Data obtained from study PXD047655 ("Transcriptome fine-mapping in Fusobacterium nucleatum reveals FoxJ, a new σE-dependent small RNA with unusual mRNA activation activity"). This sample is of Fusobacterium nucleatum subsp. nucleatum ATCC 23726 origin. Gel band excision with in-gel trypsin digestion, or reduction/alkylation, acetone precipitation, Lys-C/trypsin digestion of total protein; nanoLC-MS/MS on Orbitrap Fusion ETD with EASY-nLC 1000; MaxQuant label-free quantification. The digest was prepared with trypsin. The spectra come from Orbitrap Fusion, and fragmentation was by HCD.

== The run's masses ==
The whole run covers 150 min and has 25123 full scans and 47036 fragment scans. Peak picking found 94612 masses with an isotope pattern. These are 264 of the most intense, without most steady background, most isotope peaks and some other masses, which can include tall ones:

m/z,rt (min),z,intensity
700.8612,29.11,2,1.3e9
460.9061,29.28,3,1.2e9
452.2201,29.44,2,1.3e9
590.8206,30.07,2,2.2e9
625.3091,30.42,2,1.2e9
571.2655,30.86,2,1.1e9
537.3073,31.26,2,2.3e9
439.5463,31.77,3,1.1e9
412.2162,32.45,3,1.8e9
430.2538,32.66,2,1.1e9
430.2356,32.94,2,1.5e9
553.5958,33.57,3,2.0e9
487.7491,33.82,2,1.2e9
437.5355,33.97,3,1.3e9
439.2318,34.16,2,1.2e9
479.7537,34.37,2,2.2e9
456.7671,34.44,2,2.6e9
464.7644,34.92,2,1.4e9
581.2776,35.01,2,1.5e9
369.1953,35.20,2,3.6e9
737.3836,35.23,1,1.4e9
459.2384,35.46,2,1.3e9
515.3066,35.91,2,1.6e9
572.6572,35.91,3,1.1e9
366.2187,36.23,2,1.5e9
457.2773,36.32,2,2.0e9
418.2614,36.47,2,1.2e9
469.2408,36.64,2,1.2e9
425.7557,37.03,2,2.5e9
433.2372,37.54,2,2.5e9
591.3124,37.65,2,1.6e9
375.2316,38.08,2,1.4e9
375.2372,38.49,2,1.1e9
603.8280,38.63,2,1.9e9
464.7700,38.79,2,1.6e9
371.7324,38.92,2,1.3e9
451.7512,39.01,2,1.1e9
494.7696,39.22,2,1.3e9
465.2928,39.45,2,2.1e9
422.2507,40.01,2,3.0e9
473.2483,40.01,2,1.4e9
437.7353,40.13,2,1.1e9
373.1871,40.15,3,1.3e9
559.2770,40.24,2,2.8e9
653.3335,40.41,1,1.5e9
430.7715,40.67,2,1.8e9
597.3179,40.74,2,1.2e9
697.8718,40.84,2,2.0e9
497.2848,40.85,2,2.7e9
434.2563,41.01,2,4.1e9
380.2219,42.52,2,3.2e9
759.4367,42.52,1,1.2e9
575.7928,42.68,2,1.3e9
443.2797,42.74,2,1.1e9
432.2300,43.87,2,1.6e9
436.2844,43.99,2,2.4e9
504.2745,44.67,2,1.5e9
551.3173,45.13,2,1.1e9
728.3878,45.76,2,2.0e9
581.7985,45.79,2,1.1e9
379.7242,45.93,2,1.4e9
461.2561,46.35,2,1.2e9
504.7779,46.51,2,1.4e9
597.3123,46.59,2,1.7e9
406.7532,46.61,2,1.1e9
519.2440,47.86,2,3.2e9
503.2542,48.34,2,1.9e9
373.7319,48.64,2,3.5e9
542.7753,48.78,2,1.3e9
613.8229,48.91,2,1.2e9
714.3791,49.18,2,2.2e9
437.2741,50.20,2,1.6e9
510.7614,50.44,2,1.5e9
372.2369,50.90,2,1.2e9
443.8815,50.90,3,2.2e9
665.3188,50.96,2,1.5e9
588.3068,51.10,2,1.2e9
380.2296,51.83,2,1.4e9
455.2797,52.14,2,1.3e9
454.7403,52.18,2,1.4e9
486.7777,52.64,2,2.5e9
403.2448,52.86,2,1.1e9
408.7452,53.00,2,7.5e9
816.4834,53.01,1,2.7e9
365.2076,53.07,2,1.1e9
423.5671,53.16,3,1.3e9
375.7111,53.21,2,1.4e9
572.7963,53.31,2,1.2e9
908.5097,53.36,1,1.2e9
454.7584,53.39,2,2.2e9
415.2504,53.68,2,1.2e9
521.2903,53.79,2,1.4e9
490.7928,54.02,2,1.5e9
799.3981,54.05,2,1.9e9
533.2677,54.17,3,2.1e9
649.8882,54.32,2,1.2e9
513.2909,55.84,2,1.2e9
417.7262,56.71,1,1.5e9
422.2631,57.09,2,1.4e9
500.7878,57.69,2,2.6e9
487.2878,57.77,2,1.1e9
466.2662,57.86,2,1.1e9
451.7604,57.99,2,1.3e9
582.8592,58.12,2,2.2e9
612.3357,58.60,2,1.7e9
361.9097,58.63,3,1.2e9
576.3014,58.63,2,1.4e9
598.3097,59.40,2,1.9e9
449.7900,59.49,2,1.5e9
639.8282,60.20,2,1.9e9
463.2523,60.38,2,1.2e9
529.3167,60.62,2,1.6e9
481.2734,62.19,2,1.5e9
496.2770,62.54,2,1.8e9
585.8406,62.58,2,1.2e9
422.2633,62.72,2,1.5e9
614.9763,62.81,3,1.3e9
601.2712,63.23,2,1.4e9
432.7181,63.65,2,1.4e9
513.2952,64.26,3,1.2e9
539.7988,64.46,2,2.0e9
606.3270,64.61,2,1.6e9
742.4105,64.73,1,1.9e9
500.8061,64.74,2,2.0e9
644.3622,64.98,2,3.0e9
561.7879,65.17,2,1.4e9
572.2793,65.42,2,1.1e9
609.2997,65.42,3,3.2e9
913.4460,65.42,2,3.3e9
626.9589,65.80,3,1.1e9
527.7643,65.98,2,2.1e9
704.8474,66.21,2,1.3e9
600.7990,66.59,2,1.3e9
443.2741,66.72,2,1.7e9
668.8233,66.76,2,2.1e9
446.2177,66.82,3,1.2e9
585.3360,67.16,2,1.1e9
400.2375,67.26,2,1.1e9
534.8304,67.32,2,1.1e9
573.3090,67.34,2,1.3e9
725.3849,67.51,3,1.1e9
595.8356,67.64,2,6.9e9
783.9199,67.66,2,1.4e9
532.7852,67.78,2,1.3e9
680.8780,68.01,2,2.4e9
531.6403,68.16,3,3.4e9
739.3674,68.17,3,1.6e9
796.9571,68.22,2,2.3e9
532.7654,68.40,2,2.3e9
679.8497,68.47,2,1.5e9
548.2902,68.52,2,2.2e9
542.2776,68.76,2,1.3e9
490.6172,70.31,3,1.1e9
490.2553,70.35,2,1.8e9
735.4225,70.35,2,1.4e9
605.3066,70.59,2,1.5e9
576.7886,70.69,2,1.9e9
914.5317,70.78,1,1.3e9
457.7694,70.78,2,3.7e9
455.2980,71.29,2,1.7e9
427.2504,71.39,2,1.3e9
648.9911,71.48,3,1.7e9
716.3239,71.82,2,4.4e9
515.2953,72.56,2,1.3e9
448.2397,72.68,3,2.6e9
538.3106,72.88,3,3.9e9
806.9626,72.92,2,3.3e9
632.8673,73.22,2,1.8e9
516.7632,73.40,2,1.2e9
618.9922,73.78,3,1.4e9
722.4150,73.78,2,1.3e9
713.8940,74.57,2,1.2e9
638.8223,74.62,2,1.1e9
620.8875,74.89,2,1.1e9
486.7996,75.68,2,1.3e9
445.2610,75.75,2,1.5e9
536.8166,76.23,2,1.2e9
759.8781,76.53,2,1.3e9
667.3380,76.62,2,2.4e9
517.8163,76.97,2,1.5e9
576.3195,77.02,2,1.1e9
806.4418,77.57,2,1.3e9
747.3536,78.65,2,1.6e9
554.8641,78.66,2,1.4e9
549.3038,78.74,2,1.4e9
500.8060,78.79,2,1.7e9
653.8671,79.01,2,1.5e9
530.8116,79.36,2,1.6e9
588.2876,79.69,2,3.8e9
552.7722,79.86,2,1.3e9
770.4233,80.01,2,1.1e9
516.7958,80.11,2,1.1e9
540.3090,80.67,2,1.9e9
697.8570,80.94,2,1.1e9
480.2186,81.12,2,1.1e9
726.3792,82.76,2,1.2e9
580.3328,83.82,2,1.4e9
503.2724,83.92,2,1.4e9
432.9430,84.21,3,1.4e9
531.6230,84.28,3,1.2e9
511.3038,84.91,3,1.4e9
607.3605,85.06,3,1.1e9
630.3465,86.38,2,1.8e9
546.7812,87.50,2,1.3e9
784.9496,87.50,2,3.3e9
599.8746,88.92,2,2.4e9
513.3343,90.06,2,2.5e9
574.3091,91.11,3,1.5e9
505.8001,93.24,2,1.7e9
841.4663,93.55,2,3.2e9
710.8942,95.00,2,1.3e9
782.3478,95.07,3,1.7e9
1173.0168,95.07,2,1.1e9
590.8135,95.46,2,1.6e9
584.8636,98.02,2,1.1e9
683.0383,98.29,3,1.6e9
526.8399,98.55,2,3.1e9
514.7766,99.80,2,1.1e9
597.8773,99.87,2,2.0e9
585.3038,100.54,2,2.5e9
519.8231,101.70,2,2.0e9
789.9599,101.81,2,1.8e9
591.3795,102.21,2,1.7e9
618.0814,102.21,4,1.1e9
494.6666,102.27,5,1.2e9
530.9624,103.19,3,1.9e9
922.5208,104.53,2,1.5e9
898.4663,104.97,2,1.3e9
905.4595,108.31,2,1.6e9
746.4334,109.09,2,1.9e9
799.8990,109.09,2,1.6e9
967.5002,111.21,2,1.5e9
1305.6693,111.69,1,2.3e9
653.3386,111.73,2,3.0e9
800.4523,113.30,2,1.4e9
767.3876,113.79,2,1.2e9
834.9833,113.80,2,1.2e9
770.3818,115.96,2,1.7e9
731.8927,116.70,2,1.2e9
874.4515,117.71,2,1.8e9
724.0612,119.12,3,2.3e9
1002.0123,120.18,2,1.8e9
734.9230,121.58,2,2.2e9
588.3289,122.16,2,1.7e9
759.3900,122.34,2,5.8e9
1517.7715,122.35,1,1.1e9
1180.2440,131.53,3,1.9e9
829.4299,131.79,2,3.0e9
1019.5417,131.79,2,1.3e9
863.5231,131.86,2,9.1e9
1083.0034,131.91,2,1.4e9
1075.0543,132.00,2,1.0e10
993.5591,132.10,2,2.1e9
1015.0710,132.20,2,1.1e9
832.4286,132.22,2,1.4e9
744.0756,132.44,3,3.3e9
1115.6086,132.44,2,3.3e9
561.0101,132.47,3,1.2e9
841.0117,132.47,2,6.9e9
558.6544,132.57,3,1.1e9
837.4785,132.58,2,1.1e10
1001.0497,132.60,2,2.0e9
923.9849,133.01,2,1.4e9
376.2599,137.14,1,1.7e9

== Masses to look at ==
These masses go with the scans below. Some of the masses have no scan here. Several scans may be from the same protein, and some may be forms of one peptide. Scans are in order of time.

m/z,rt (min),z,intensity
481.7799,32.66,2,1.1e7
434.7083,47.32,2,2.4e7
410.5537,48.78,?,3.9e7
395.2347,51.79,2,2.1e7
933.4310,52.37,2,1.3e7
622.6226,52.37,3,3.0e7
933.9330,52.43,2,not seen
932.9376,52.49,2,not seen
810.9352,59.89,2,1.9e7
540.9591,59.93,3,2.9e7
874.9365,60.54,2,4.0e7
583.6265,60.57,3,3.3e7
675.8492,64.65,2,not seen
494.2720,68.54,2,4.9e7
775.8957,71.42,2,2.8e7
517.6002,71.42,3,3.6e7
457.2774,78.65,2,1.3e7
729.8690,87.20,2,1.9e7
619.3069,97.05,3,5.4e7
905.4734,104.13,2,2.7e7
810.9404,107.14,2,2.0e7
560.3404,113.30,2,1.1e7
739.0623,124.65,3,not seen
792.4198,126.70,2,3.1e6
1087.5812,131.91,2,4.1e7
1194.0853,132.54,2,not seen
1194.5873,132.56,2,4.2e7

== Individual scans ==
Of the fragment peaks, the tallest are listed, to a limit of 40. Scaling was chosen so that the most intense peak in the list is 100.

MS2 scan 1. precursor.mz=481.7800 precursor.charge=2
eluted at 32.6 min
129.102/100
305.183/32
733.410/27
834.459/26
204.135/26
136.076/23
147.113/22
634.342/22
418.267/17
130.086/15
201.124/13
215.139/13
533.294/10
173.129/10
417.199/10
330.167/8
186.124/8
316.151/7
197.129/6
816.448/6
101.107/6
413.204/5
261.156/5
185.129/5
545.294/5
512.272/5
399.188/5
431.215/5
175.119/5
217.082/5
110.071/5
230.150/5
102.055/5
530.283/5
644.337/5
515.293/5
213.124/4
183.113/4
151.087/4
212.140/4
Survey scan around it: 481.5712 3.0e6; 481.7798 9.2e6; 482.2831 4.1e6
Proposed peptides:
#1 KTVTDLTGK, high, 99%
Source protein: Periplasmic binding protein (HMPREF0397_0124, D5RA89)
Marked peaks:
129.102/100 "y1-H2O"
305.183/32 "y3"
733.410/27 "y7"
834.459/26 "y8"
204.135/26 "y2"
136.076/23 "?"
147.113/22 "y1"
634.342/22 "y6"
418.267/17 "y4"
130.086/15 "y1-NH3"
201.124/13 "y4-NH3++"
215.139/13 "internal LT"
533.294/10 "y5"
173.129/10 "?"
417.199/10 "internal TVTD"
330.167/8 "internal TDL"
186.124/8 "y2-H2O"
316.151/7 "internal VTD"
197.129/6 "internal LT-H2O"
816.448/6 "b8"
101.107/6 "a1"
413.204/5 "?"
261.156/5 "?"
185.129/5 "?"
545.294/5 "b5"
512.272/5 "?"
399.188/5 "?"
431.215/5 "internal TDLT"
175.119/5 "?"
217.082/5 "internal TD"
110.071/5 "?"
230.150/5 "b2"
102.055/5 "?"
530.283/5 "?"
644.337/5 "?"
515.293/5 "?"
213.124/4 "b2-NH3"
183.113/4 "?"
151.087/4 "?"
212.140/4 "b2-H2O"

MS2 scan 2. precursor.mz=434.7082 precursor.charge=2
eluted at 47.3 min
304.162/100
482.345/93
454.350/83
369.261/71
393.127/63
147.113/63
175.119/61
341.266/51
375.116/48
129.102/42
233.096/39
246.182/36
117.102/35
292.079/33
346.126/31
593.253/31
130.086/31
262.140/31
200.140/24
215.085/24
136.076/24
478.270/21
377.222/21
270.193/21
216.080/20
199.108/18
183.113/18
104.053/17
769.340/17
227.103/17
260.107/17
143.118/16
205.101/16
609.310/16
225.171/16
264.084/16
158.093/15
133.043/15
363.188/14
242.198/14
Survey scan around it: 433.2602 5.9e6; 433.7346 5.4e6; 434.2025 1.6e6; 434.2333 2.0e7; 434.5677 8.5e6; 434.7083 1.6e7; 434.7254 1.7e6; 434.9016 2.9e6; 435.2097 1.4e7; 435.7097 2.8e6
Proposed peptides:
#1 VC[Carbamidomethyl]MTMVK, high, 99%
Source protein: N-acetylglucosamine-6-phosphate deacetylase (nagA, D5RCG4)
Marked peaks:
304.162/100 "?"
482.345/93 "?"
454.350/83 "?"
369.261/71 "?"
393.127/63 "?"
147.113/63 "y1"
175.119/61 "?"
341.266/51 "?"
375.116/48 "?"
129.102/42 "y1-H2O"
233.096/39 "?"
246.182/36 "y2"
117.102/35 "?"
292.079/33 "?"
346.126/31 "?"
593.253/31 "?"
130.086/31 "y1-NH3"
262.140/31 "?"
200.140/24 "?"
215.085/24 "?"
136.076/24 "?"
478.270/21 "y4"
377.222/21 "y3"
270.193/21 "?"
216.080/20 "?"
199.108/18 "?"
183.113/18 "?"
104.053/17 "imm(M)"
769.340/17 "y6"
227.103/17 "?"
260.107/17 "b2"
143.118/16 "?"
205.101/16 "?"
609.310/16 "y5"
225.171/16 "?"
264.084/16 "?"
158.093/15 "?"
133.043/15 "imm(C(cam))"
363.188/14 "?"
242.198/14 "?"

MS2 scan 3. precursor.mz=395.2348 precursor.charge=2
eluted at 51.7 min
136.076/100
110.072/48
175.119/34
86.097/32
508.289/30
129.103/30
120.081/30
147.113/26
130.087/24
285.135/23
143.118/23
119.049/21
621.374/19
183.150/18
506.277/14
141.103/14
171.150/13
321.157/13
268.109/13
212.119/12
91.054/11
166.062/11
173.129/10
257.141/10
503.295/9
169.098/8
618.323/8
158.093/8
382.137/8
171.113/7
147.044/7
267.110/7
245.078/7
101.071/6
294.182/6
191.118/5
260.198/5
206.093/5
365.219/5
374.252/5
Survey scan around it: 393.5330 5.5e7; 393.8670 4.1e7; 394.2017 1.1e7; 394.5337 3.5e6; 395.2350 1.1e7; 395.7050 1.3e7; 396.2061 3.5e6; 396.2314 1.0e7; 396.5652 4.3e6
Proposed peptides:
#1 APIGIYR, fairly high, 85%
#2 anything else, very low, 15%
Source protein: Periplasmic binding protein (HMPREF0397_0124, D5RA89)
Marked peaks:
136.076/100 "imm(Y)"
110.072/48 "?"
175.119/34 "y1"
86.097/32 "imm(L/I)"
508.289/30 "y4"
129.103/30 "?"
120.081/30 "?"
147.113/26 "?"
130.087/24 "?"
285.135/23 "?"
143.118/23 "?"
119.049/21 "?"
621.374/19 "y5"
183.150/18 "?"
506.277/14 "?"
141.103/14 "a2"
171.150/13 "?"
321.157/13 "y2-NH3"
268.109/13 "?"
212.119/12 "?"
91.054/11 "?"
166.062/11 "?"
173.129/10 "?"
257.141/10 "?"
503.295/9 "?"
169.098/8 "b2"
618.323/8 "?"
158.093/8 "y1-NH3"
382.137/8 "?"
171.113/7 "?"
147.044/7 "?"
267.110/7 "?"
245.078/7 "?"
101.071/6 "?"
294.182/6 "?"
191.118/5 "?"
260.198/5 "?"
206.093/5 "?"
365.219/5 "?"
374.252/5 "?"

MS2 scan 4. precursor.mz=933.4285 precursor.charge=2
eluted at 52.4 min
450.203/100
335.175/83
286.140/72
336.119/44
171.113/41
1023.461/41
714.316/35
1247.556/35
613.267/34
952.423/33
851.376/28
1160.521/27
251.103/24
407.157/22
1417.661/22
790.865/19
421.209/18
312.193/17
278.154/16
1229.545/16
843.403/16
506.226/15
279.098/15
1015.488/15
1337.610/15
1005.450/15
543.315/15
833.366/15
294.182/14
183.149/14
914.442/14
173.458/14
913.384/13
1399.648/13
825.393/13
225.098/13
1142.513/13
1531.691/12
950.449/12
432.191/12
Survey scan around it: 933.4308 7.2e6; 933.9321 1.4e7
Proposed peptides:
#1 AVDYGLSHATHTYN[Deamidated]GMK, high, 99%
Source protein: N-acetylglucosamine-6-phosphate deacetylase (nagA, D5RCG4)
Marked peaks:
450.203/100 "y4"
335.175/83 "y3"
286.140/72 "b3"
336.119/44 "internal DYG"
171.113/41 "b2"
1023.461/41 "y9"
714.316/35 "y6"
1247.556/35 "y11"
613.267/34 "y5"
952.423/33 "y8"
851.376/28 "y7"
1160.521/27 "y10"
251.103/24 "internal DY-CO"
407.157/22 "?"
1417.661/22 "y13"
790.865/19 "y14++"
421.209/18 "internal YGLS"
312.193/17 "?"
278.154/16 "y2"
1229.545/16 "y11-H2O"
843.403/16 "b8"
506.226/15 "b5"
279.098/15 "internal DY"
1015.488/15 "b10"
1337.610/15 "?"
1005.450/15 "y9-H2O"
543.315/15 "?"
833.366/15 "y7-H2O"
294.182/14 "?"
183.149/14 "?"
914.442/14 "b9"
173.458/14 "?"
913.384/13 "?"
1399.648/13 "y13-H2O"
825.393/13 "b8-H2O"
225.098/13 "internal SH"
1142.513/13 "y10-H2O"
1531.691/12 "b14"
950.449/12 "?"
432.191/12 "y4-H2O"

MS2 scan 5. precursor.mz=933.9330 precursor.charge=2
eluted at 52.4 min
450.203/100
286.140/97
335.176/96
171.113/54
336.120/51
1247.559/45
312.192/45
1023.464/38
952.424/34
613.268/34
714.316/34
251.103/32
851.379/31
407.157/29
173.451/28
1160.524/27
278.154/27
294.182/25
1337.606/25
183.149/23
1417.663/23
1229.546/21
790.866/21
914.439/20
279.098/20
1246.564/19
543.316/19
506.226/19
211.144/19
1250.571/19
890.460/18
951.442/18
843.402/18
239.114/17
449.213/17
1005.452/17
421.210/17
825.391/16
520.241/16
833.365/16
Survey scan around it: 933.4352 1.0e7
Proposed peptides:
#1 AVDYGLSHATHTYN[Deamidated]GMK as its M+1 isotope, fairly high, 90%
Source protein: N-acetylglucosamine-6-phosphate deacetylase (nagA, D5RCG4)
Marked peaks:
450.203/100 "y4"
286.140/97 "b3"
335.176/96 "y3"
171.113/54 "b2"
336.120/51 "internal DYG"
1247.559/45 "y11"
312.192/45 "?"
1023.464/38 "y9"
952.424/34 "y8"
613.268/34 "y5"
714.316/34 "y6"
251.103/32 "internal DY-CO"
851.379/31 "y7"
407.157/29 "?"
173.451/28 "?"
1160.524/27 "y10"
278.154/27 "y2"
294.182/25 "?"
1337.606/25 "?"
183.149/23 "?"
1417.663/23 "y13"
1229.546/21 "y11-H2O"
790.866/21 "y14++"
914.439/20 "b9"
279.098/20 "internal DY"
1246.564/19 "?"
543.316/19 "?"
506.226/19 "b5"
211.144/19 "?"
1250.571/19 "?"
890.460/18 "?"
951.442/18 "?"
843.402/18 "b8"
239.114/17 "internal TH"
449.213/17 "?"
1005.452/17 "y9-H2O"
421.210/17 "internal YGLS"
825.391/16 "b8-H2O"
520.241/16 "?"
833.365/16 "y7-H2O"

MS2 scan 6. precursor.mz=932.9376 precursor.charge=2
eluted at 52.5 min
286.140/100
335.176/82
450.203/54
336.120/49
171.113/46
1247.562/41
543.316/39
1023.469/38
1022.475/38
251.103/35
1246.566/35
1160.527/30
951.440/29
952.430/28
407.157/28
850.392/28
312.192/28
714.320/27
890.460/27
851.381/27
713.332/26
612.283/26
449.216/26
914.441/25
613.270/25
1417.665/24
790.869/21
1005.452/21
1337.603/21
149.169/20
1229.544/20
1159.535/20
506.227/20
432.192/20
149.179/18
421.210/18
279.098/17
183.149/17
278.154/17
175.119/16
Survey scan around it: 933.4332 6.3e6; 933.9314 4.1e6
Compared with scan 4, the neutral mass is about 0.98 Da lighter. Recurring here: that scan's b2, b3, b5, b9, y2 and y3. Shifted by that mass: that scan's y4 to 449.22, y5 to 612.28, y6 to 713.33, y7 to 850.39, y8 to 951.44.
Proposed peptides:
#1 AVDYGLSHATHTYNGMK, high, 99%
Source protein: N-acetylglucosamine-6-phosphate deacetylase (nagA, D5RCG4)
Marked peaks:
286.140/100 "b3"
335.176/82 "y3"
450.203/54 "?"
336.120/49 "internal DYG"
171.113/46 "b2"
1247.562/41 "y11 isotope"
543.316/39 "?"
1023.469/38 "y9 isotope"
1022.475/38 "y9"
251.103/35 "internal DY-CO"
1246.566/35 "y11"
1160.527/30 "?"
951.440/29 "y8"
952.430/28 "?"
407.157/28 "?"
850.392/28 "y7"
312.192/28 "?"
714.320/27 "?"
890.460/27 "?"
851.381/27 "?"
713.332/26 "y6"
612.283/26 "y5"
449.216/26 "y4"
914.441/25 "b9"
613.270/25 "?"
1417.665/24 "?"
790.869/21 "?"
1005.452/21 "y9-NH3"
1337.603/21 "?"
149.169/20 "?"
1229.544/20 "y11-NH3"
1159.535/20 "y10"
506.227/20 "b5"
432.192/20 "y4-NH3"
149.179/18 "?"
421.210/18 "internal YGLS"
279.098/17 "internal DY"
183.149/17 "?"
278.154/17 "y2"
175.119/16 "?"

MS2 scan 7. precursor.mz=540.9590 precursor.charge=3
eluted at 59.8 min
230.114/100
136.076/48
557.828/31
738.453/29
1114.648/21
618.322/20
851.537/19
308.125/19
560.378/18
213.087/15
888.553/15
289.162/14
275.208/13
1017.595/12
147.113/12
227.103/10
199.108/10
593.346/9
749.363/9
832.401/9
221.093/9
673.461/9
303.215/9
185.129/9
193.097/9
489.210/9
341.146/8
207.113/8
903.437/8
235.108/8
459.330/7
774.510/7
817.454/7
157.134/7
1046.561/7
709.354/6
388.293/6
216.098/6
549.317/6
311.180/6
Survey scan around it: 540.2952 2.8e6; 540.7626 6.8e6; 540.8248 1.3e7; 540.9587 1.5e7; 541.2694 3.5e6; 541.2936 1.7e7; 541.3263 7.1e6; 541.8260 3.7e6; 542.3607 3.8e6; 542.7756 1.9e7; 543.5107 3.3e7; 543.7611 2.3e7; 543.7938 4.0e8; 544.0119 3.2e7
Proposed peptides:
#1 GASGYAPENTLTAIKK, high, 99%
Source protein: Glycerophosphodiester phosphodiesterase family protein (glpQ2, D5RDJ7)
Marked peaks:
230.114/100 "?"
136.076/48 "imm(Y)"
557.828/31 "y10++"
738.453/29 "?"
1114.648/21 "y10"
618.322/20 "?"
851.537/19 "?"
308.125/19 "internal SGY"
560.378/18 "y5"
213.087/15 "?"
888.553/15 "y8"
289.162/14 "?"
275.208/13 "y2"
1017.595/12 "y9"
147.113/12 "y1"
227.103/10 "?"
199.108/10 "?"
593.346/9 "y11++"
749.363/9 "?"
832.401/9 "?"
221.093/9 "?"
673.461/9 "y6"
303.215/9 "?"
185.129/9 "?"
193.097/9 "?"
489.210/9 "b6-H2O"
341.146/8 "internal PEN"
207.113/8 "?"
903.437/8 "?"
235.108/8 "?"
459.330/7 "y4"
774.510/7 "y7"
817.454/7 "?"
157.134/7 "?"
1046.561/7 "?"
709.354/6 "?"
388.293/6 "y3"
216.098/6 "b3"
549.317/6 "y10-NH3++"
311.180/6 "?"

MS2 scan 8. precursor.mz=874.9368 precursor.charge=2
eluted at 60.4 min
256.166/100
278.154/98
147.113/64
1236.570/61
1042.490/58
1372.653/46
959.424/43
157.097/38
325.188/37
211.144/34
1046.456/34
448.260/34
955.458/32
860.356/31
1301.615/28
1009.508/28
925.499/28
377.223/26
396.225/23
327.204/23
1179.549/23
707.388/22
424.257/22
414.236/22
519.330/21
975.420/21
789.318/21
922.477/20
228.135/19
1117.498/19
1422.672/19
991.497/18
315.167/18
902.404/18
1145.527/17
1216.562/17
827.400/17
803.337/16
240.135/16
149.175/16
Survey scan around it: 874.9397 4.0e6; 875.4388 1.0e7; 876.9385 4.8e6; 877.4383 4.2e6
Proposed peptides:
#1 GVVASVGHSGASYEAVMK, high, 99%
Source protein: N-acetylglucosamine-6-phosphate deacetylase (nagA, D5RCG4)
Marked peaks:
256.166/100 "b3"
278.154/98 "y2"
147.113/64 "y1"
1236.570/61 "y12"
1042.490/58 "y10"
1372.653/46 "b15"
959.424/43 "?"
157.097/38 "b2"
325.188/37 "?"
211.144/34 "?"
1046.456/34 "?"
448.260/34 "y4"
955.458/32 "y9"
860.356/31 "?"
1301.615/28 "b14"
1009.508/28 "b12"
925.499/28 "?"
377.223/26 "y3"
396.225/23 "b5-H2O"
327.204/23 "b4"
1179.549/23 "y11"
707.388/22 "b8"
424.257/22 "?"
414.236/22 "b5"
519.330/21 "?"
975.420/21 "?"
789.318/21 "?"
922.477/20 "b11"
228.135/19 "?"
1117.498/19 "?"
1422.672/19 "y14"
991.497/18 "b12-H2O"
315.167/18 "internal ASVG"
902.404/18 "?"
1145.527/17 "?"
1216.562/17 "?"
827.400/17 "y7"
803.337/16 "?"
240.135/16 "?"
149.175/16 "?"

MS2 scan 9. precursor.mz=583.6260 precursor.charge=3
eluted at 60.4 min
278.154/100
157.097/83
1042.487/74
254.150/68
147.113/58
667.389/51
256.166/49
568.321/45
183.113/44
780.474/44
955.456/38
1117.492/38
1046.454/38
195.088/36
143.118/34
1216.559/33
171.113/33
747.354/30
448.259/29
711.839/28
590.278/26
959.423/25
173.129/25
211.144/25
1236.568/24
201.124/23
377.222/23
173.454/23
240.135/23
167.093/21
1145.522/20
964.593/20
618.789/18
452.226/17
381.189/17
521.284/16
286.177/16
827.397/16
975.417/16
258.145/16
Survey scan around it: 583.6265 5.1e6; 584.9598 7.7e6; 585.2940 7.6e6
The same neutral mass as scan 8, at another charge and at about the same time. The peaks in common include scan 8's y1, y2, y3, y4, y7, y9, y10 and y12.
Proposed peptides:
#1 GVVASVGHSGASYEAVMK, high, 99%
Source protein: N-acetylglucosamine-6-phosphate deacetylase (nagA, D5RCG4)
Marked peaks:
278.154/100 "y2"
157.097/83 "b2"
1042.487/74 "y10"
254.150/68 "?"
147.113/58 "y1"
667.389/51 "?"
256.166/49 "b3"
568.321/45 "?"
183.113/44 "?"
780.474/44 "?"
955.456/38 "y9"
1117.492/38 "?"
1046.454/38 "?"
195.088/36 "internal GH"
143.118/34 "internal VA-CO"
1216.559/33 "?"
171.113/33 "internal VA"
747.354/30 "y15++"
448.259/29 "y4"
711.839/28 "y14++"
590.278/26 "y11++"
959.423/25 "?"
173.129/25 "?"
211.144/25 "?"
1236.568/24 "y12"
201.124/23 "?"
377.222/23 "y3"
173.454/23 "?"
240.135/23 "internal VAS-H2O"
167.093/21 "internal GH-CO"
1145.522/20 "?"
964.593/20 "?"
618.789/18 "y12++"
452.226/17 "?"
381.189/17 "internal SVGH"
521.284/16 "?"
286.177/16 "?"
827.397/16 "y7"
975.417/16 "?"
258.145/16 "internal VAS"

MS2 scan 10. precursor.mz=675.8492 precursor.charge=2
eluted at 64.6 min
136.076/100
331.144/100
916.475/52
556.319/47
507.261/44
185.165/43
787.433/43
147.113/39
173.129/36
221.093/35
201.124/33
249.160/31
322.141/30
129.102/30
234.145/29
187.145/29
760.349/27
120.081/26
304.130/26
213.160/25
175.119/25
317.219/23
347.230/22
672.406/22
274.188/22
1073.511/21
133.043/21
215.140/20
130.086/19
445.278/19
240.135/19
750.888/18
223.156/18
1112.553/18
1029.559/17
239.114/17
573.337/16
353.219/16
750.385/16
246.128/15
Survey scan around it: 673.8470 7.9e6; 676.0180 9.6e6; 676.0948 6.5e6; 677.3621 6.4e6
Proposed peptides:
#1 YGTLEDVQQGIK, high, 99%
Source protein: Periplasmic binding protein (HMPREF0397_0124, D5RA89)
Marked peaks:
136.076/100 "imm(Y)"
331.144/100 "?"
916.475/52 "y8"
556.319/47 "?"
507.261/44 "?"
185.165/43 "?"
787.433/43 "y7"
147.113/39 "y1"
173.129/36 "?"
221.093/35 "b2"
201.124/33 "?"
249.160/31 "?"
322.141/30 "b3"
129.102/30 "y1-H2O"
234.145/29 "?"
187.145/29 "internal TL-CO"
760.349/27 "b7-H2O"
120.081/26 "?"
304.130/26 "b3-H2O"
213.160/25 "?"
175.119/25 "?"
317.219/23 "y3"
347.230/22 "?"
672.406/22 "y6"
274.188/22 "?"
1073.511/21 "?"
133.043/21 "?"
215.140/20 "internal TL"
130.086/19 "y1-NH3"
445.278/19 "y4"
240.135/19 "?"
750.888/18 "?"
223.156/18 "?"
1112.553/18 "?"
1029.559/17 "y9"
239.114/17 "?"
573.337/16 "y5"
353.219/16 "?"
750.385/16 "?"
246.128/15 "?"

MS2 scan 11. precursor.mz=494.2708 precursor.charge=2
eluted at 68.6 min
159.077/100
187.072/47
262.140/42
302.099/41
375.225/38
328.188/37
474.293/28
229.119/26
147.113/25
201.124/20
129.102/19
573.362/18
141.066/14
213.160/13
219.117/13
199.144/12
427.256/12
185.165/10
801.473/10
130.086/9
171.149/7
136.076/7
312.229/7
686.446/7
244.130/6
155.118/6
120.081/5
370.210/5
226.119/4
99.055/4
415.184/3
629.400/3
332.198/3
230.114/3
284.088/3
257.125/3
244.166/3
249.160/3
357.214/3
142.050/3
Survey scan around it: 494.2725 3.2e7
Proposed peptides:
#1 DADLVVLDK, high, 99%
Source protein: N-acetylglucosamine-6-phosphate deacetylase (nagA, D5RCG4)
Marked peaks:
159.077/100 "a2"
187.072/47 "b2"
262.140/42 "y2"
302.099/41 "b3"
375.225/38 "y3"
328.188/37 "internal DLV"
474.293/28 "y4"
229.119/26 "internal DL"
147.113/25 "y1"
201.124/20 "internal DL-CO"
129.102/19 "y1-H2O"
573.362/18 "y5"
141.066/14 "?"
213.160/13 "internal LV"
219.117/13 "?"
199.144/12 "internal VV"
427.256/12 "internal DLVV"
185.165/10 "internal LV-CO"
801.473/10 "y7"
130.086/9 "y1-NH3"
171.149/7 "internal VV-CO"
136.076/7 "?"
312.229/7 "internal LVV"
686.446/7 "y6"
244.130/6 "y2-H2O"
155.118/6 "?"
120.081/5 "?"
370.210/5 "?"
226.119/4 "?"
99.055/4 "?"
415.184/3 "b4"
629.400/3 "?"
332.198/3 "?"
230.114/3 "?"
284.088/3 "b3-H2O"
257.125/3 "?"
244.166/3 "?"
249.160/3 "?"
357.214/3 "y3-H2O"
142.050/3 "?"

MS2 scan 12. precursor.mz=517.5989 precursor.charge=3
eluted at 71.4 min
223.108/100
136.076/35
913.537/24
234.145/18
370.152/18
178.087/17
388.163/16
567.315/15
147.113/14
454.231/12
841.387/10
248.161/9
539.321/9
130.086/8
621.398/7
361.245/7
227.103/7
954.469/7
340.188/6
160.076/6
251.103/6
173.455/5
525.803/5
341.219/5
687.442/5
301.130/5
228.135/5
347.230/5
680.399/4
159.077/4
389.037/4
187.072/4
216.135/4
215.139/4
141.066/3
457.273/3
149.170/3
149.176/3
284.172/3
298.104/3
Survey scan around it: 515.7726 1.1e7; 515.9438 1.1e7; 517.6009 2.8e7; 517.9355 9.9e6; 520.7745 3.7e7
Proposed peptides:
#1 SYSYHPEINLISK, high, 99%
Source protein: Glycerophosphodiester phosphodiesterase family protein (glpQ2, D5RDJ7)
Marked peaks:
223.108/100 "a2"
136.076/35 "imm(Y)"
913.537/24 "y8"
234.145/18 "y2"
370.152/18 "internal SYH-H2O"
178.087/17 "?"
388.163/16 "internal SYH"
567.315/15 "internal PEINL"
147.113/14 "y1"
454.231/12 "internal PEIN"
841.387/10 "?"
248.161/9 "?"
539.321/9 "?"
130.086/8 "y1-NH3"
621.398/7 "?"
361.245/7 "?"
227.103/7 "internal PE"
954.469/7 "?"
340.188/6 "internal PEI"
160.076/6 "?"
251.103/6 "b2"
173.455/5 "?"
525.803/5 "y9++"
341.219/5 "internal INL"
687.442/5 "y6"
301.130/5 "internal YH"
228.135/5 "internal IN"
347.230/5 "y3"
680.399/4 "internal PEINLI"
159.077/4 "?"
389.037/4 "?"
187.072/4 "?"
216.135/4 "y2-H2O"
215.139/4 "?"
141.066/3 "?"
457.273/3 "y8++"
149.170/3 "?"
149.176/3 "?"
284.172/3 "?"
298.104/3 "?"

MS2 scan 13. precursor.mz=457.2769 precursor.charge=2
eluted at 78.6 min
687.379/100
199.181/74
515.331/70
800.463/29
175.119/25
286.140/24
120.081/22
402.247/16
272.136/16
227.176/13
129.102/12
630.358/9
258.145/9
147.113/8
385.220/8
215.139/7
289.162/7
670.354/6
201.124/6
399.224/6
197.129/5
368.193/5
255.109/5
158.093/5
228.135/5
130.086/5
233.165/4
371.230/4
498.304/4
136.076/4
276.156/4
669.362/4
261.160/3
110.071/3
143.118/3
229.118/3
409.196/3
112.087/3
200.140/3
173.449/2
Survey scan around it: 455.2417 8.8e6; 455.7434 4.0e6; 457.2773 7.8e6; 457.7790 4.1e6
Proposed peptides:
#1 LLGDILNR, high, 99%
Source protein: Periplasmic binding protein (HMPREF0397_0124, D5RA89)
Marked peaks:
687.379/100 "y6"
199.181/74 "a2"
515.331/70 "y4"
800.463/29 "y7"
175.119/25 "y1"
286.140/24 "internal LGD"
120.081/22 "?"
402.247/16 "y3"
272.136/16 "y2-NH3"
227.176/13 "b2"
129.102/12 "?"
630.358/9 "y5"
258.145/9 "?"
147.113/8 "?"
385.220/8 "y3-NH3"
215.139/7 "?"
289.162/7 "y2"
670.354/6 "y6-NH3"
201.124/6 "internal DI-CO"
399.224/6 "b4"
197.129/5 "?"
368.193/5 "?"
255.109/5 "?"
158.093/5 "y1-NH3"
228.135/5 "internal LN"
130.086/5 "?"
233.165/4 "?"
371.230/4 "a4"
498.304/4 "y4-NH3"
136.076/4 "?"
276.156/4 "?"
669.362/4 "y6-H2O"
261.160/3 "?"
110.071/3 "?"
143.118/3 "?"
229.118/3 "internal DI"
409.196/3 "?"
112.087/3 "imm(R-NH3)"
200.140/3 "internal LN-CO"
173.449/2 "?"

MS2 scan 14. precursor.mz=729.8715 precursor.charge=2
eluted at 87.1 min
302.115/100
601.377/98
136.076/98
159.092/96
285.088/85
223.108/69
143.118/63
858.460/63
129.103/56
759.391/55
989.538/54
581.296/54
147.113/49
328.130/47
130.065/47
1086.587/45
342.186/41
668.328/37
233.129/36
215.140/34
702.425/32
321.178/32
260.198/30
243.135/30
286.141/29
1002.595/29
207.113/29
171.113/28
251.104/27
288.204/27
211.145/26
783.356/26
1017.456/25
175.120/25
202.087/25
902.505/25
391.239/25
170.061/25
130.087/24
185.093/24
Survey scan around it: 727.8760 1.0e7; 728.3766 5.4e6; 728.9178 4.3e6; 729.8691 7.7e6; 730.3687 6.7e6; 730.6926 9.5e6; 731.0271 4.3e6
Proposed peptides:
#1 WDAPSAETPLMIK, high, 99%
Source protein: Periplasmic binding protein (HMPREF0397_0124, D5RA89)
Marked peaks:
302.115/100 "b2"
601.377/98 "y5"
136.076/98 "?"
159.092/96 "imm(W)"
285.088/85 "?"
223.108/69 "?"
143.118/63 "?"
858.460/63 "?"
129.103/56 "y1-H2O"
759.391/55 "?"
989.538/54 "y9"
581.296/54 "?"
147.113/49 "y1"
328.130/47 "?"
130.065/47 "?"
1086.587/45 "y10"
342.186/41 "internal PLM"
668.328/37 "?"
233.129/36 "?"
215.140/34 "?"
702.425/32 "y6"
321.178/32 "?"
260.198/30 "y2"
243.135/30 "?"
286.141/29 "?"
1002.595/29 "?"
207.113/29 "?"
171.113/28 "?"
251.104/27 "?"
288.204/27 "?"
211.145/26 "?"
783.356/26 "?"
1017.456/25 "?"
175.120/25 "?"
202.087/25 "?"
902.505/25 "y8"
391.239/25 "y3"
170.061/25 "?"
130.087/24 "y1-NH3"
185.093/24 "?"

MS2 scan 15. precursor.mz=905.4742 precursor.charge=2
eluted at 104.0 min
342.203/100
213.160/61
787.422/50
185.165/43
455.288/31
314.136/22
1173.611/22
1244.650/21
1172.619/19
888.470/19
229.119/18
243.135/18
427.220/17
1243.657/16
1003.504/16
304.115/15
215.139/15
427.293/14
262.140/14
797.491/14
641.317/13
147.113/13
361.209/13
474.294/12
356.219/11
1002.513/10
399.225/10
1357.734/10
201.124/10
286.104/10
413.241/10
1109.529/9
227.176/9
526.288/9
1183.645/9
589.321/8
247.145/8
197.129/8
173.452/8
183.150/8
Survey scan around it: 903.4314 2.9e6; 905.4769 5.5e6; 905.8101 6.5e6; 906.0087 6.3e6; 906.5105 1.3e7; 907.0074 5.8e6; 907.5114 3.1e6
Proposed peptides: none found

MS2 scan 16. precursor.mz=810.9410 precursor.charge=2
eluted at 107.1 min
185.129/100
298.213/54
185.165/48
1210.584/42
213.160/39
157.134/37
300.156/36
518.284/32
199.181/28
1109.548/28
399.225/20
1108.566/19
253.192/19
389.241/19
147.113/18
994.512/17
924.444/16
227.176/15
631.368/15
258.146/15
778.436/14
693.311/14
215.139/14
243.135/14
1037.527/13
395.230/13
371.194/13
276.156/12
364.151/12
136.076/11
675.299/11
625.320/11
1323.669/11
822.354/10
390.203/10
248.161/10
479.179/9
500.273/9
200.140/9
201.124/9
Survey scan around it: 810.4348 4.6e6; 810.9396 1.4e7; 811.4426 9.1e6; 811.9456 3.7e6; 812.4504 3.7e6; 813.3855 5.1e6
Proposed peptides:
#1 LALLTDSEFIEIEK, high, 99%
Source protein: Glycerophosphodiester phosphodiesterase family protein (glpQ2, D5RDJ7)
Marked peaks:
185.129/100 "b2"
298.213/54 "b3"
185.165/48 "?"
1210.584/42 "y10"
213.160/39 "?"
157.134/37 "a2"
300.156/36 "?"
518.284/32 "y4"
199.181/28 "internal LL-CO"
1109.548/28 "y9"
399.225/20 "?"
1108.566/19 "?"
253.192/19 "?"
389.241/19 "y3"
147.113/18 "y1"
994.512/17 "y8"
924.444/16 "?"
227.176/15 "internal LL"
631.368/15 "y5"
258.146/15 "y2-H2O"
778.436/14 "y6"
693.311/14 "?"
215.139/14 "internal LT"
243.135/14 "internal IE"
1037.527/13 "?"
395.230/13 "?"
371.194/13 "?"
276.156/12 "y2"
364.151/12 "internal SEF"
136.076/11 "?"
675.299/11 "?"
625.320/11 "?"
1323.669/11 "y11"
822.354/10 "?"
390.203/10 "internal EFI"
248.161/10 "?"
479.179/9 "internal DSEF"
500.273/9 "y4-H2O"
200.140/9 "?"
201.124/9 "?"
Probably mixed in: VLADIALNNATEFTK (2+, m/z 810.44): b2 at 213.16; y2 at 248.16; y3 at 395.23; b4 at 399.23; y5 at 625.32; y8 at 924.44; y9 at 1037.53; y10 at 1108.57

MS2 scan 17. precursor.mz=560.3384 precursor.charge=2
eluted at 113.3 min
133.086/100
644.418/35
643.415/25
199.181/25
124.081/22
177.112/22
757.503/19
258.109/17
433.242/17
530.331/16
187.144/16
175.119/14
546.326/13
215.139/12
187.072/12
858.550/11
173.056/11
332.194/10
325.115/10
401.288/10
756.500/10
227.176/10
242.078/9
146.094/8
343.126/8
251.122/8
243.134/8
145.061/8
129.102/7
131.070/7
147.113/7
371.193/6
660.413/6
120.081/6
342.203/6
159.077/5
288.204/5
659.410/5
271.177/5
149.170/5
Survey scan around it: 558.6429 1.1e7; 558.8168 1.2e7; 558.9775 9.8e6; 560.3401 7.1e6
Proposed peptides: unknown

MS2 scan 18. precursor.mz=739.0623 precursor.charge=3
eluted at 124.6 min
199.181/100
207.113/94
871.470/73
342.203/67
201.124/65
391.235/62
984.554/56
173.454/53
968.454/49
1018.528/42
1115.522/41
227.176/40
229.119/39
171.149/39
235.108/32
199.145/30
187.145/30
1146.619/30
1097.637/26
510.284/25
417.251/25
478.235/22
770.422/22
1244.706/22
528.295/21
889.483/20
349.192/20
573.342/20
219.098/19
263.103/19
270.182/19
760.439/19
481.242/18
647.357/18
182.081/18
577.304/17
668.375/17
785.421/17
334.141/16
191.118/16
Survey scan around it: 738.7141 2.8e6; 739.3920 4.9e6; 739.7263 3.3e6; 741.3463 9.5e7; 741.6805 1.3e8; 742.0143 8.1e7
Proposed peptides:
#1 LLDIDTGGGEFLLTLEHPFK, fairly high, 90%
Source protein: Methyltransferase domain protein (HMPREF0397_0590, D5RBK5)
Marked peaks:
199.181/100 "a2"
207.113/94 "?"
871.470/73 "y7"
342.203/67 "b3"
201.124/65 "?"
391.235/62 "y3"
984.554/56 "y8"
173.454/53 "?"
968.454/49 "?"
1018.528/42 "?"
1115.522/41 "?"
227.176/40 "b2"
229.119/39 "?"
171.149/39 "?"
235.108/32 "?"
199.145/30 "?"
187.145/30 "?"
1146.619/30 "?"
1097.637/26 "y9"
510.284/25 "y4-H2O"
417.251/25 "?"
478.235/22 "?"
770.422/22 "y6"
1244.706/22 "y10"
528.295/21 "y4"
889.483/20 "?"
349.192/20 "?"
573.342/20 "?"
219.098/19 "?"
263.103/19 "?"
270.182/19 "?"
760.439/19 "?"
481.242/18 "internal TLEH"
647.357/18 "?"
182.081/18 "?"
577.304/17 "?"
668.375/17 "?"
785.421/17 "?"
334.141/16 "internal GEF"
191.118/16 "?"

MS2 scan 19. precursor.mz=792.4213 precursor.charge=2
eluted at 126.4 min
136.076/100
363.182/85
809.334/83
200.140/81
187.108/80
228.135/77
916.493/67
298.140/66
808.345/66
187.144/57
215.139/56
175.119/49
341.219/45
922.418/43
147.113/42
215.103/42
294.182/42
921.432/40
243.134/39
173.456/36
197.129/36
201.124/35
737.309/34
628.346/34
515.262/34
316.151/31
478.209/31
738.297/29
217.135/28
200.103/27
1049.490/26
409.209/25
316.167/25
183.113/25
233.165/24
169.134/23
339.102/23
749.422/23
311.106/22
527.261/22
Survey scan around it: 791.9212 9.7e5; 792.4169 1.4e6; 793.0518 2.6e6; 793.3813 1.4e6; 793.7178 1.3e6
Proposed peptides:
#1 NLIELGYSITDAFK, low, 60%
#2 DVTIEYINLLDFK as its M+1 isotope, very low, 20%
#3 anything else, very low, 20%
The evidence is split between these peptides.
Source protein: N-acetylglucosamine-6-phosphate deacetylase (nagA, D5RCG4), if the peptide is right
Marked peaks (top candidate):
136.076/100 "imm(Y)"
363.182/85 "?"
809.334/83 "?"
200.140/81 "a2"
187.108/80 "?"
228.135/77 "b2"
916.493/67 "?"
298.140/66 "?"
808.345/66 "?"
187.144/57 "?"
215.139/56 "?"
175.119/49 "?"
341.219/45 "b3"
922.418/43 "?"
147.113/42 "y1"
215.103/42 "?"
294.182/42 "y2"
921.432/40 "?"
243.134/39 "?"
173.456/36 "?"
197.129/36 "?"
201.124/35 "?"
737.309/34 "?"
628.346/34 "?"
515.262/34 "?"
316.151/31 "?"
478.209/31 "?"
738.297/29 "?"
217.135/28 "?"
200.103/27 "?"
1049.490/26 "?"
409.209/25 "?"
316.167/25 "?"
183.113/25 "?"
233.165/24 "?"
169.134/23 "?"
339.102/23 "?"
749.422/23 "?"
311.106/22 "?"
527.261/22 "?"

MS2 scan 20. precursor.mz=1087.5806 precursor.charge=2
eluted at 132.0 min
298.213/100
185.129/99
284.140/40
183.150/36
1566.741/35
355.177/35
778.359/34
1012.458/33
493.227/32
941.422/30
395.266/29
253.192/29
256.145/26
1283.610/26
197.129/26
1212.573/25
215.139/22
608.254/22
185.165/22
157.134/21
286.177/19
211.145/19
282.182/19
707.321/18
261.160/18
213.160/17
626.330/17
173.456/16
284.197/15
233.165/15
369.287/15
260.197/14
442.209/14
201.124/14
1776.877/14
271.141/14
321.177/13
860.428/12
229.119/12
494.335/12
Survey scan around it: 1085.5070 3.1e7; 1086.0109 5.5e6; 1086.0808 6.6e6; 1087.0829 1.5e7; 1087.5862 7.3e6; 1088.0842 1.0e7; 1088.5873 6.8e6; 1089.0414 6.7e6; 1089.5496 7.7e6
Proposed peptides:
#1 IAIVPIPWASLAYAVDGDSSK as its M+1 isotope, high, 99%
Source protein: Periplasmic binding protein (HMPREF0397_0124, D5RA89)
Marked peaks:
298.213/100 "b3"
185.129/99 "b2"
284.140/40 "internal PW"
183.150/36 "internal PI-CO"
1566.741/35 "y15"
355.177/35 "internal PWA"
778.359/34 "y8"
1012.458/33 "y10"
493.227/32 "y5"
941.422/30 "y9"
395.266/29 "?"
253.192/29 "?"
256.145/26 "internal PW-CO"
1283.610/26 "y13"
197.129/26 "internal VP"
1212.573/25 "y12"
215.139/22 "?"
608.254/22 "y6"
185.165/22 "internal IV-CO"
157.134/21 "a2"
286.177/19 "?"
211.145/19 "internal PI"
282.182/19 "?"
707.321/18 "y7"
261.160/18 "?"
213.160/17 "internal IV"
626.330/17 "internal PWASLA"
173.456/16 "?"
284.197/15 "internal AIV"
233.165/15 "?"
369.287/15 "?"
260.197/14 "?"
442.209/14 "internal PWAS"
201.124/14 "internal SL"
1776.877/14 "y17"
271.141/14 "?"
321.177/13 "y3"
860.428/12 "?"
229.119/12 "?"
494.335/12 "b5"

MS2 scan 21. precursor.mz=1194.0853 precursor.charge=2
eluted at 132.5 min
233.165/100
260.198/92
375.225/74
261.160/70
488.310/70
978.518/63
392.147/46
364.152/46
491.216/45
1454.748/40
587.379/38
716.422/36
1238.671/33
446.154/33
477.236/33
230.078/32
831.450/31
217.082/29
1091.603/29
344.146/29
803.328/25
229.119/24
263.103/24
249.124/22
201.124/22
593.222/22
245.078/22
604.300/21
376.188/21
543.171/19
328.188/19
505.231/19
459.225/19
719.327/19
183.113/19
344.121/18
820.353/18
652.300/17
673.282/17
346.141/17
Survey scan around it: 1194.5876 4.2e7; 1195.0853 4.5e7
Proposed peptides:
#1 IFTDNDNLSEFIFDEVIDLK, high, 98%
Source protein: N-acetylglucosamine-6-phosphate deacetylase (nagA, D5RCG4)
Marked peaks:
233.165/100 "a2"
260.198/92 "y2"
375.225/74 "y3"
261.160/70 "b2"
488.310/70 "y4"
978.518/63 "y8"
392.147/46 "internal FDE"
364.152/46 "internal FTD"
491.216/45 "internal FDEV"
1454.748/40 "y12"
587.379/38 "y5"
716.422/36 "y6"
1238.671/33 "y10"
446.154/33 "internal TDND"
477.236/33 "b4"
230.078/32 "internal DN"
831.450/31 "y7"
217.082/29 "internal TD"
1091.603/29 "y9"
344.146/29 "internal DEV"
803.328/25 "b7-NH3"
229.119/24 "internal EV"
263.103/24 "internal FD"
249.124/22 "internal FT"
201.124/22 "internal LS"
593.222/22 "?"
245.078/22 "internal DE"
604.300/21 "?"
376.188/21 "internal IFD"
543.171/19 "?"
328.188/19 "internal VID"
505.231/19 "internal IFDE"
459.225/19 "b4-H2O"
719.327/19 "?"
183.113/19 "internal LS-H2O"
344.121/18 "internal NDN"
820.353/18 "b7"
652.300/17 "?"
673.282/17 "?"
346.141/17 "internal FTD-H2O"

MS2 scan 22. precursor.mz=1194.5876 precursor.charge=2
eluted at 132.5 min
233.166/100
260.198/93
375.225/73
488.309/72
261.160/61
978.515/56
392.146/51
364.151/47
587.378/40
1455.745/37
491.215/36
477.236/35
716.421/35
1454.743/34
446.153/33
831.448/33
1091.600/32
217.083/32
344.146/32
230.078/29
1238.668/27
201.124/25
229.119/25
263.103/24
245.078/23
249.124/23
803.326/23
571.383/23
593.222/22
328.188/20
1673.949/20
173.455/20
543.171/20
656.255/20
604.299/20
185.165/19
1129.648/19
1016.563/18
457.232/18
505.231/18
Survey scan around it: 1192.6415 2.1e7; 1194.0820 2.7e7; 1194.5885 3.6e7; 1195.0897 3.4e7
Proposed peptides:
#1 IFTDNDNLSEFIFDEVIDLK as its M+1 isotope, fairly high, 95%
Source protein: N-acetylglucosamine-6-phosphate deacetylase (nagA, D5RCG4)
Marked peaks:
233.166/100 "a2"
260.198/93 "y2"
375.225/73 "y3"
488.309/72 "y4"
261.160/61 "b2"
978.515/56 "y8"
392.146/51 "internal FDE"
364.151/47 "internal FTD"
587.378/40 "y5"
1455.745/37 "y12 isotope"
491.215/36 "internal FDEV"
477.236/35 "b4"
716.421/35 "y6"
1454.743/34 "y12"
446.153/33 "internal TDND"
831.448/33 "y7"
1091.600/32 "y9"
217.083/32 "internal TD"
344.146/32 "internal DEV"
230.078/29 "internal DN"
1238.668/27 "y10"
201.124/25 "internal LS"
229.119/25 "internal EV"
263.103/24 "internal FD"
245.078/23 "internal DE"
249.124/23 "internal FT"
803.326/23 "b7-NH3"
571.383/23 "?"
593.222/22 "?"
328.188/20 "internal VID"
1673.949/20 "?"
173.455/20 "?"
543.171/20 "?"
656.255/20 "?"
604.299/20 "?"
185.165/19 "?"
1129.648/19 "?"
1016.563/18 "?"
457.232/18 "internal DEVI"
505.231/18 "internal IFDE"

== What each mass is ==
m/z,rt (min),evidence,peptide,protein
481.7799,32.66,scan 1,KTVTDLTGK,Periplasmic binding protein (D5RA89)
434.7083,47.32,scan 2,VC[Carbamidomethyl]MTMVK,nagA
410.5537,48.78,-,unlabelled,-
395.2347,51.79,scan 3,APIGIYR,Periplasmic binding protein (D5RA89)
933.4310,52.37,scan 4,AVDYGLSHATHTYN[Deamidated]GMK,nagA
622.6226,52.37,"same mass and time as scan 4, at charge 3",AVDYGLSHATHTYN[Deamidated]GMK,nagA
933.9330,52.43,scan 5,AVDYGLSHATHTYN[Deamidated]GMK as its M+1 isotope,nagA
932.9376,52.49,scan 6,AVDYGLSHATHTYNGMK,nagA
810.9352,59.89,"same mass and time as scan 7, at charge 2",GASGYAPENTLTAIKK,glpQ2
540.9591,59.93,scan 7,GASGYAPENTLTAIKK,glpQ2
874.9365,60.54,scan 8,GVVASVGHSGASYEAVMK,nagA
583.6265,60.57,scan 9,GVVASVGHSGASYEAVMK,nagA
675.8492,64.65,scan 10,YGTLEDVQQGIK,Periplasmic binding protein (D5RA89)
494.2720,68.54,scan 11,DADLVVLDK,nagA
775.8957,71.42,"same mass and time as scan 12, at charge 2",SYSYHPEINLISK,glpQ2
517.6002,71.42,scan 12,SYSYHPEINLISK,glpQ2
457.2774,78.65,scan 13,LLGDILNR,Periplasmic binding protein (D5RA89)
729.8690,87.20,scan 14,WDAPSAETPLMIK,Periplasmic binding protein (D5RA89)
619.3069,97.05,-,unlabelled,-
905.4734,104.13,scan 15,unlabelled,-
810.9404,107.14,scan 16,LALLTDSEFIEIEK,glpQ2
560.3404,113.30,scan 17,unlabelled,-
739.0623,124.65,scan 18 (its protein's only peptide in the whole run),LLDIDTGGGEFLLTLEHPFK,Methyltransferase domain protein (D5RBK5) (rests on one peptide)
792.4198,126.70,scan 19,NLIELGYSITDAFK (uncertain),"nagA, if the peptide is right"
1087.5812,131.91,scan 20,IAIVPIPWASLAYAVDGDSSK as its M+1 isotope,Periplasmic binding protein (D5RA89)
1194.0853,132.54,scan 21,IFTDNDNLSEFIFDEVIDLK,nagA
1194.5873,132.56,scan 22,IFTDNDNLSEFIFDEVIDLK as its M+1 isotope,nagA

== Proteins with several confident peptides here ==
- Scans 1, 3, 10, 13, 14 and 20: 6 peptides of Periplasmic binding protein (HMPREF0397_0124, D5RA89). These scans cover residues 22-30, 41-61, 137-156 and 280-299 of its 350 residues.
- Scans 2, 4, 5, 6, 8, 9, 11, 21 and 22: 5 peptides of N-acetylglucosamine-6-phosphate deacetylase (nagA, D5RCG4). These scans cover residues 32-51, 192-226, 360-368 and 372-378 of its 386 residues. Scan 19 may belong here too.
- Scans 7, 12 and 16: 3 peptides of Glycerophosphodiester phosphodiesterase family protein (glpQ2, D5RDJ7). These scans cover residues 11-26, 161-174 and 183-195 of its 243 residues.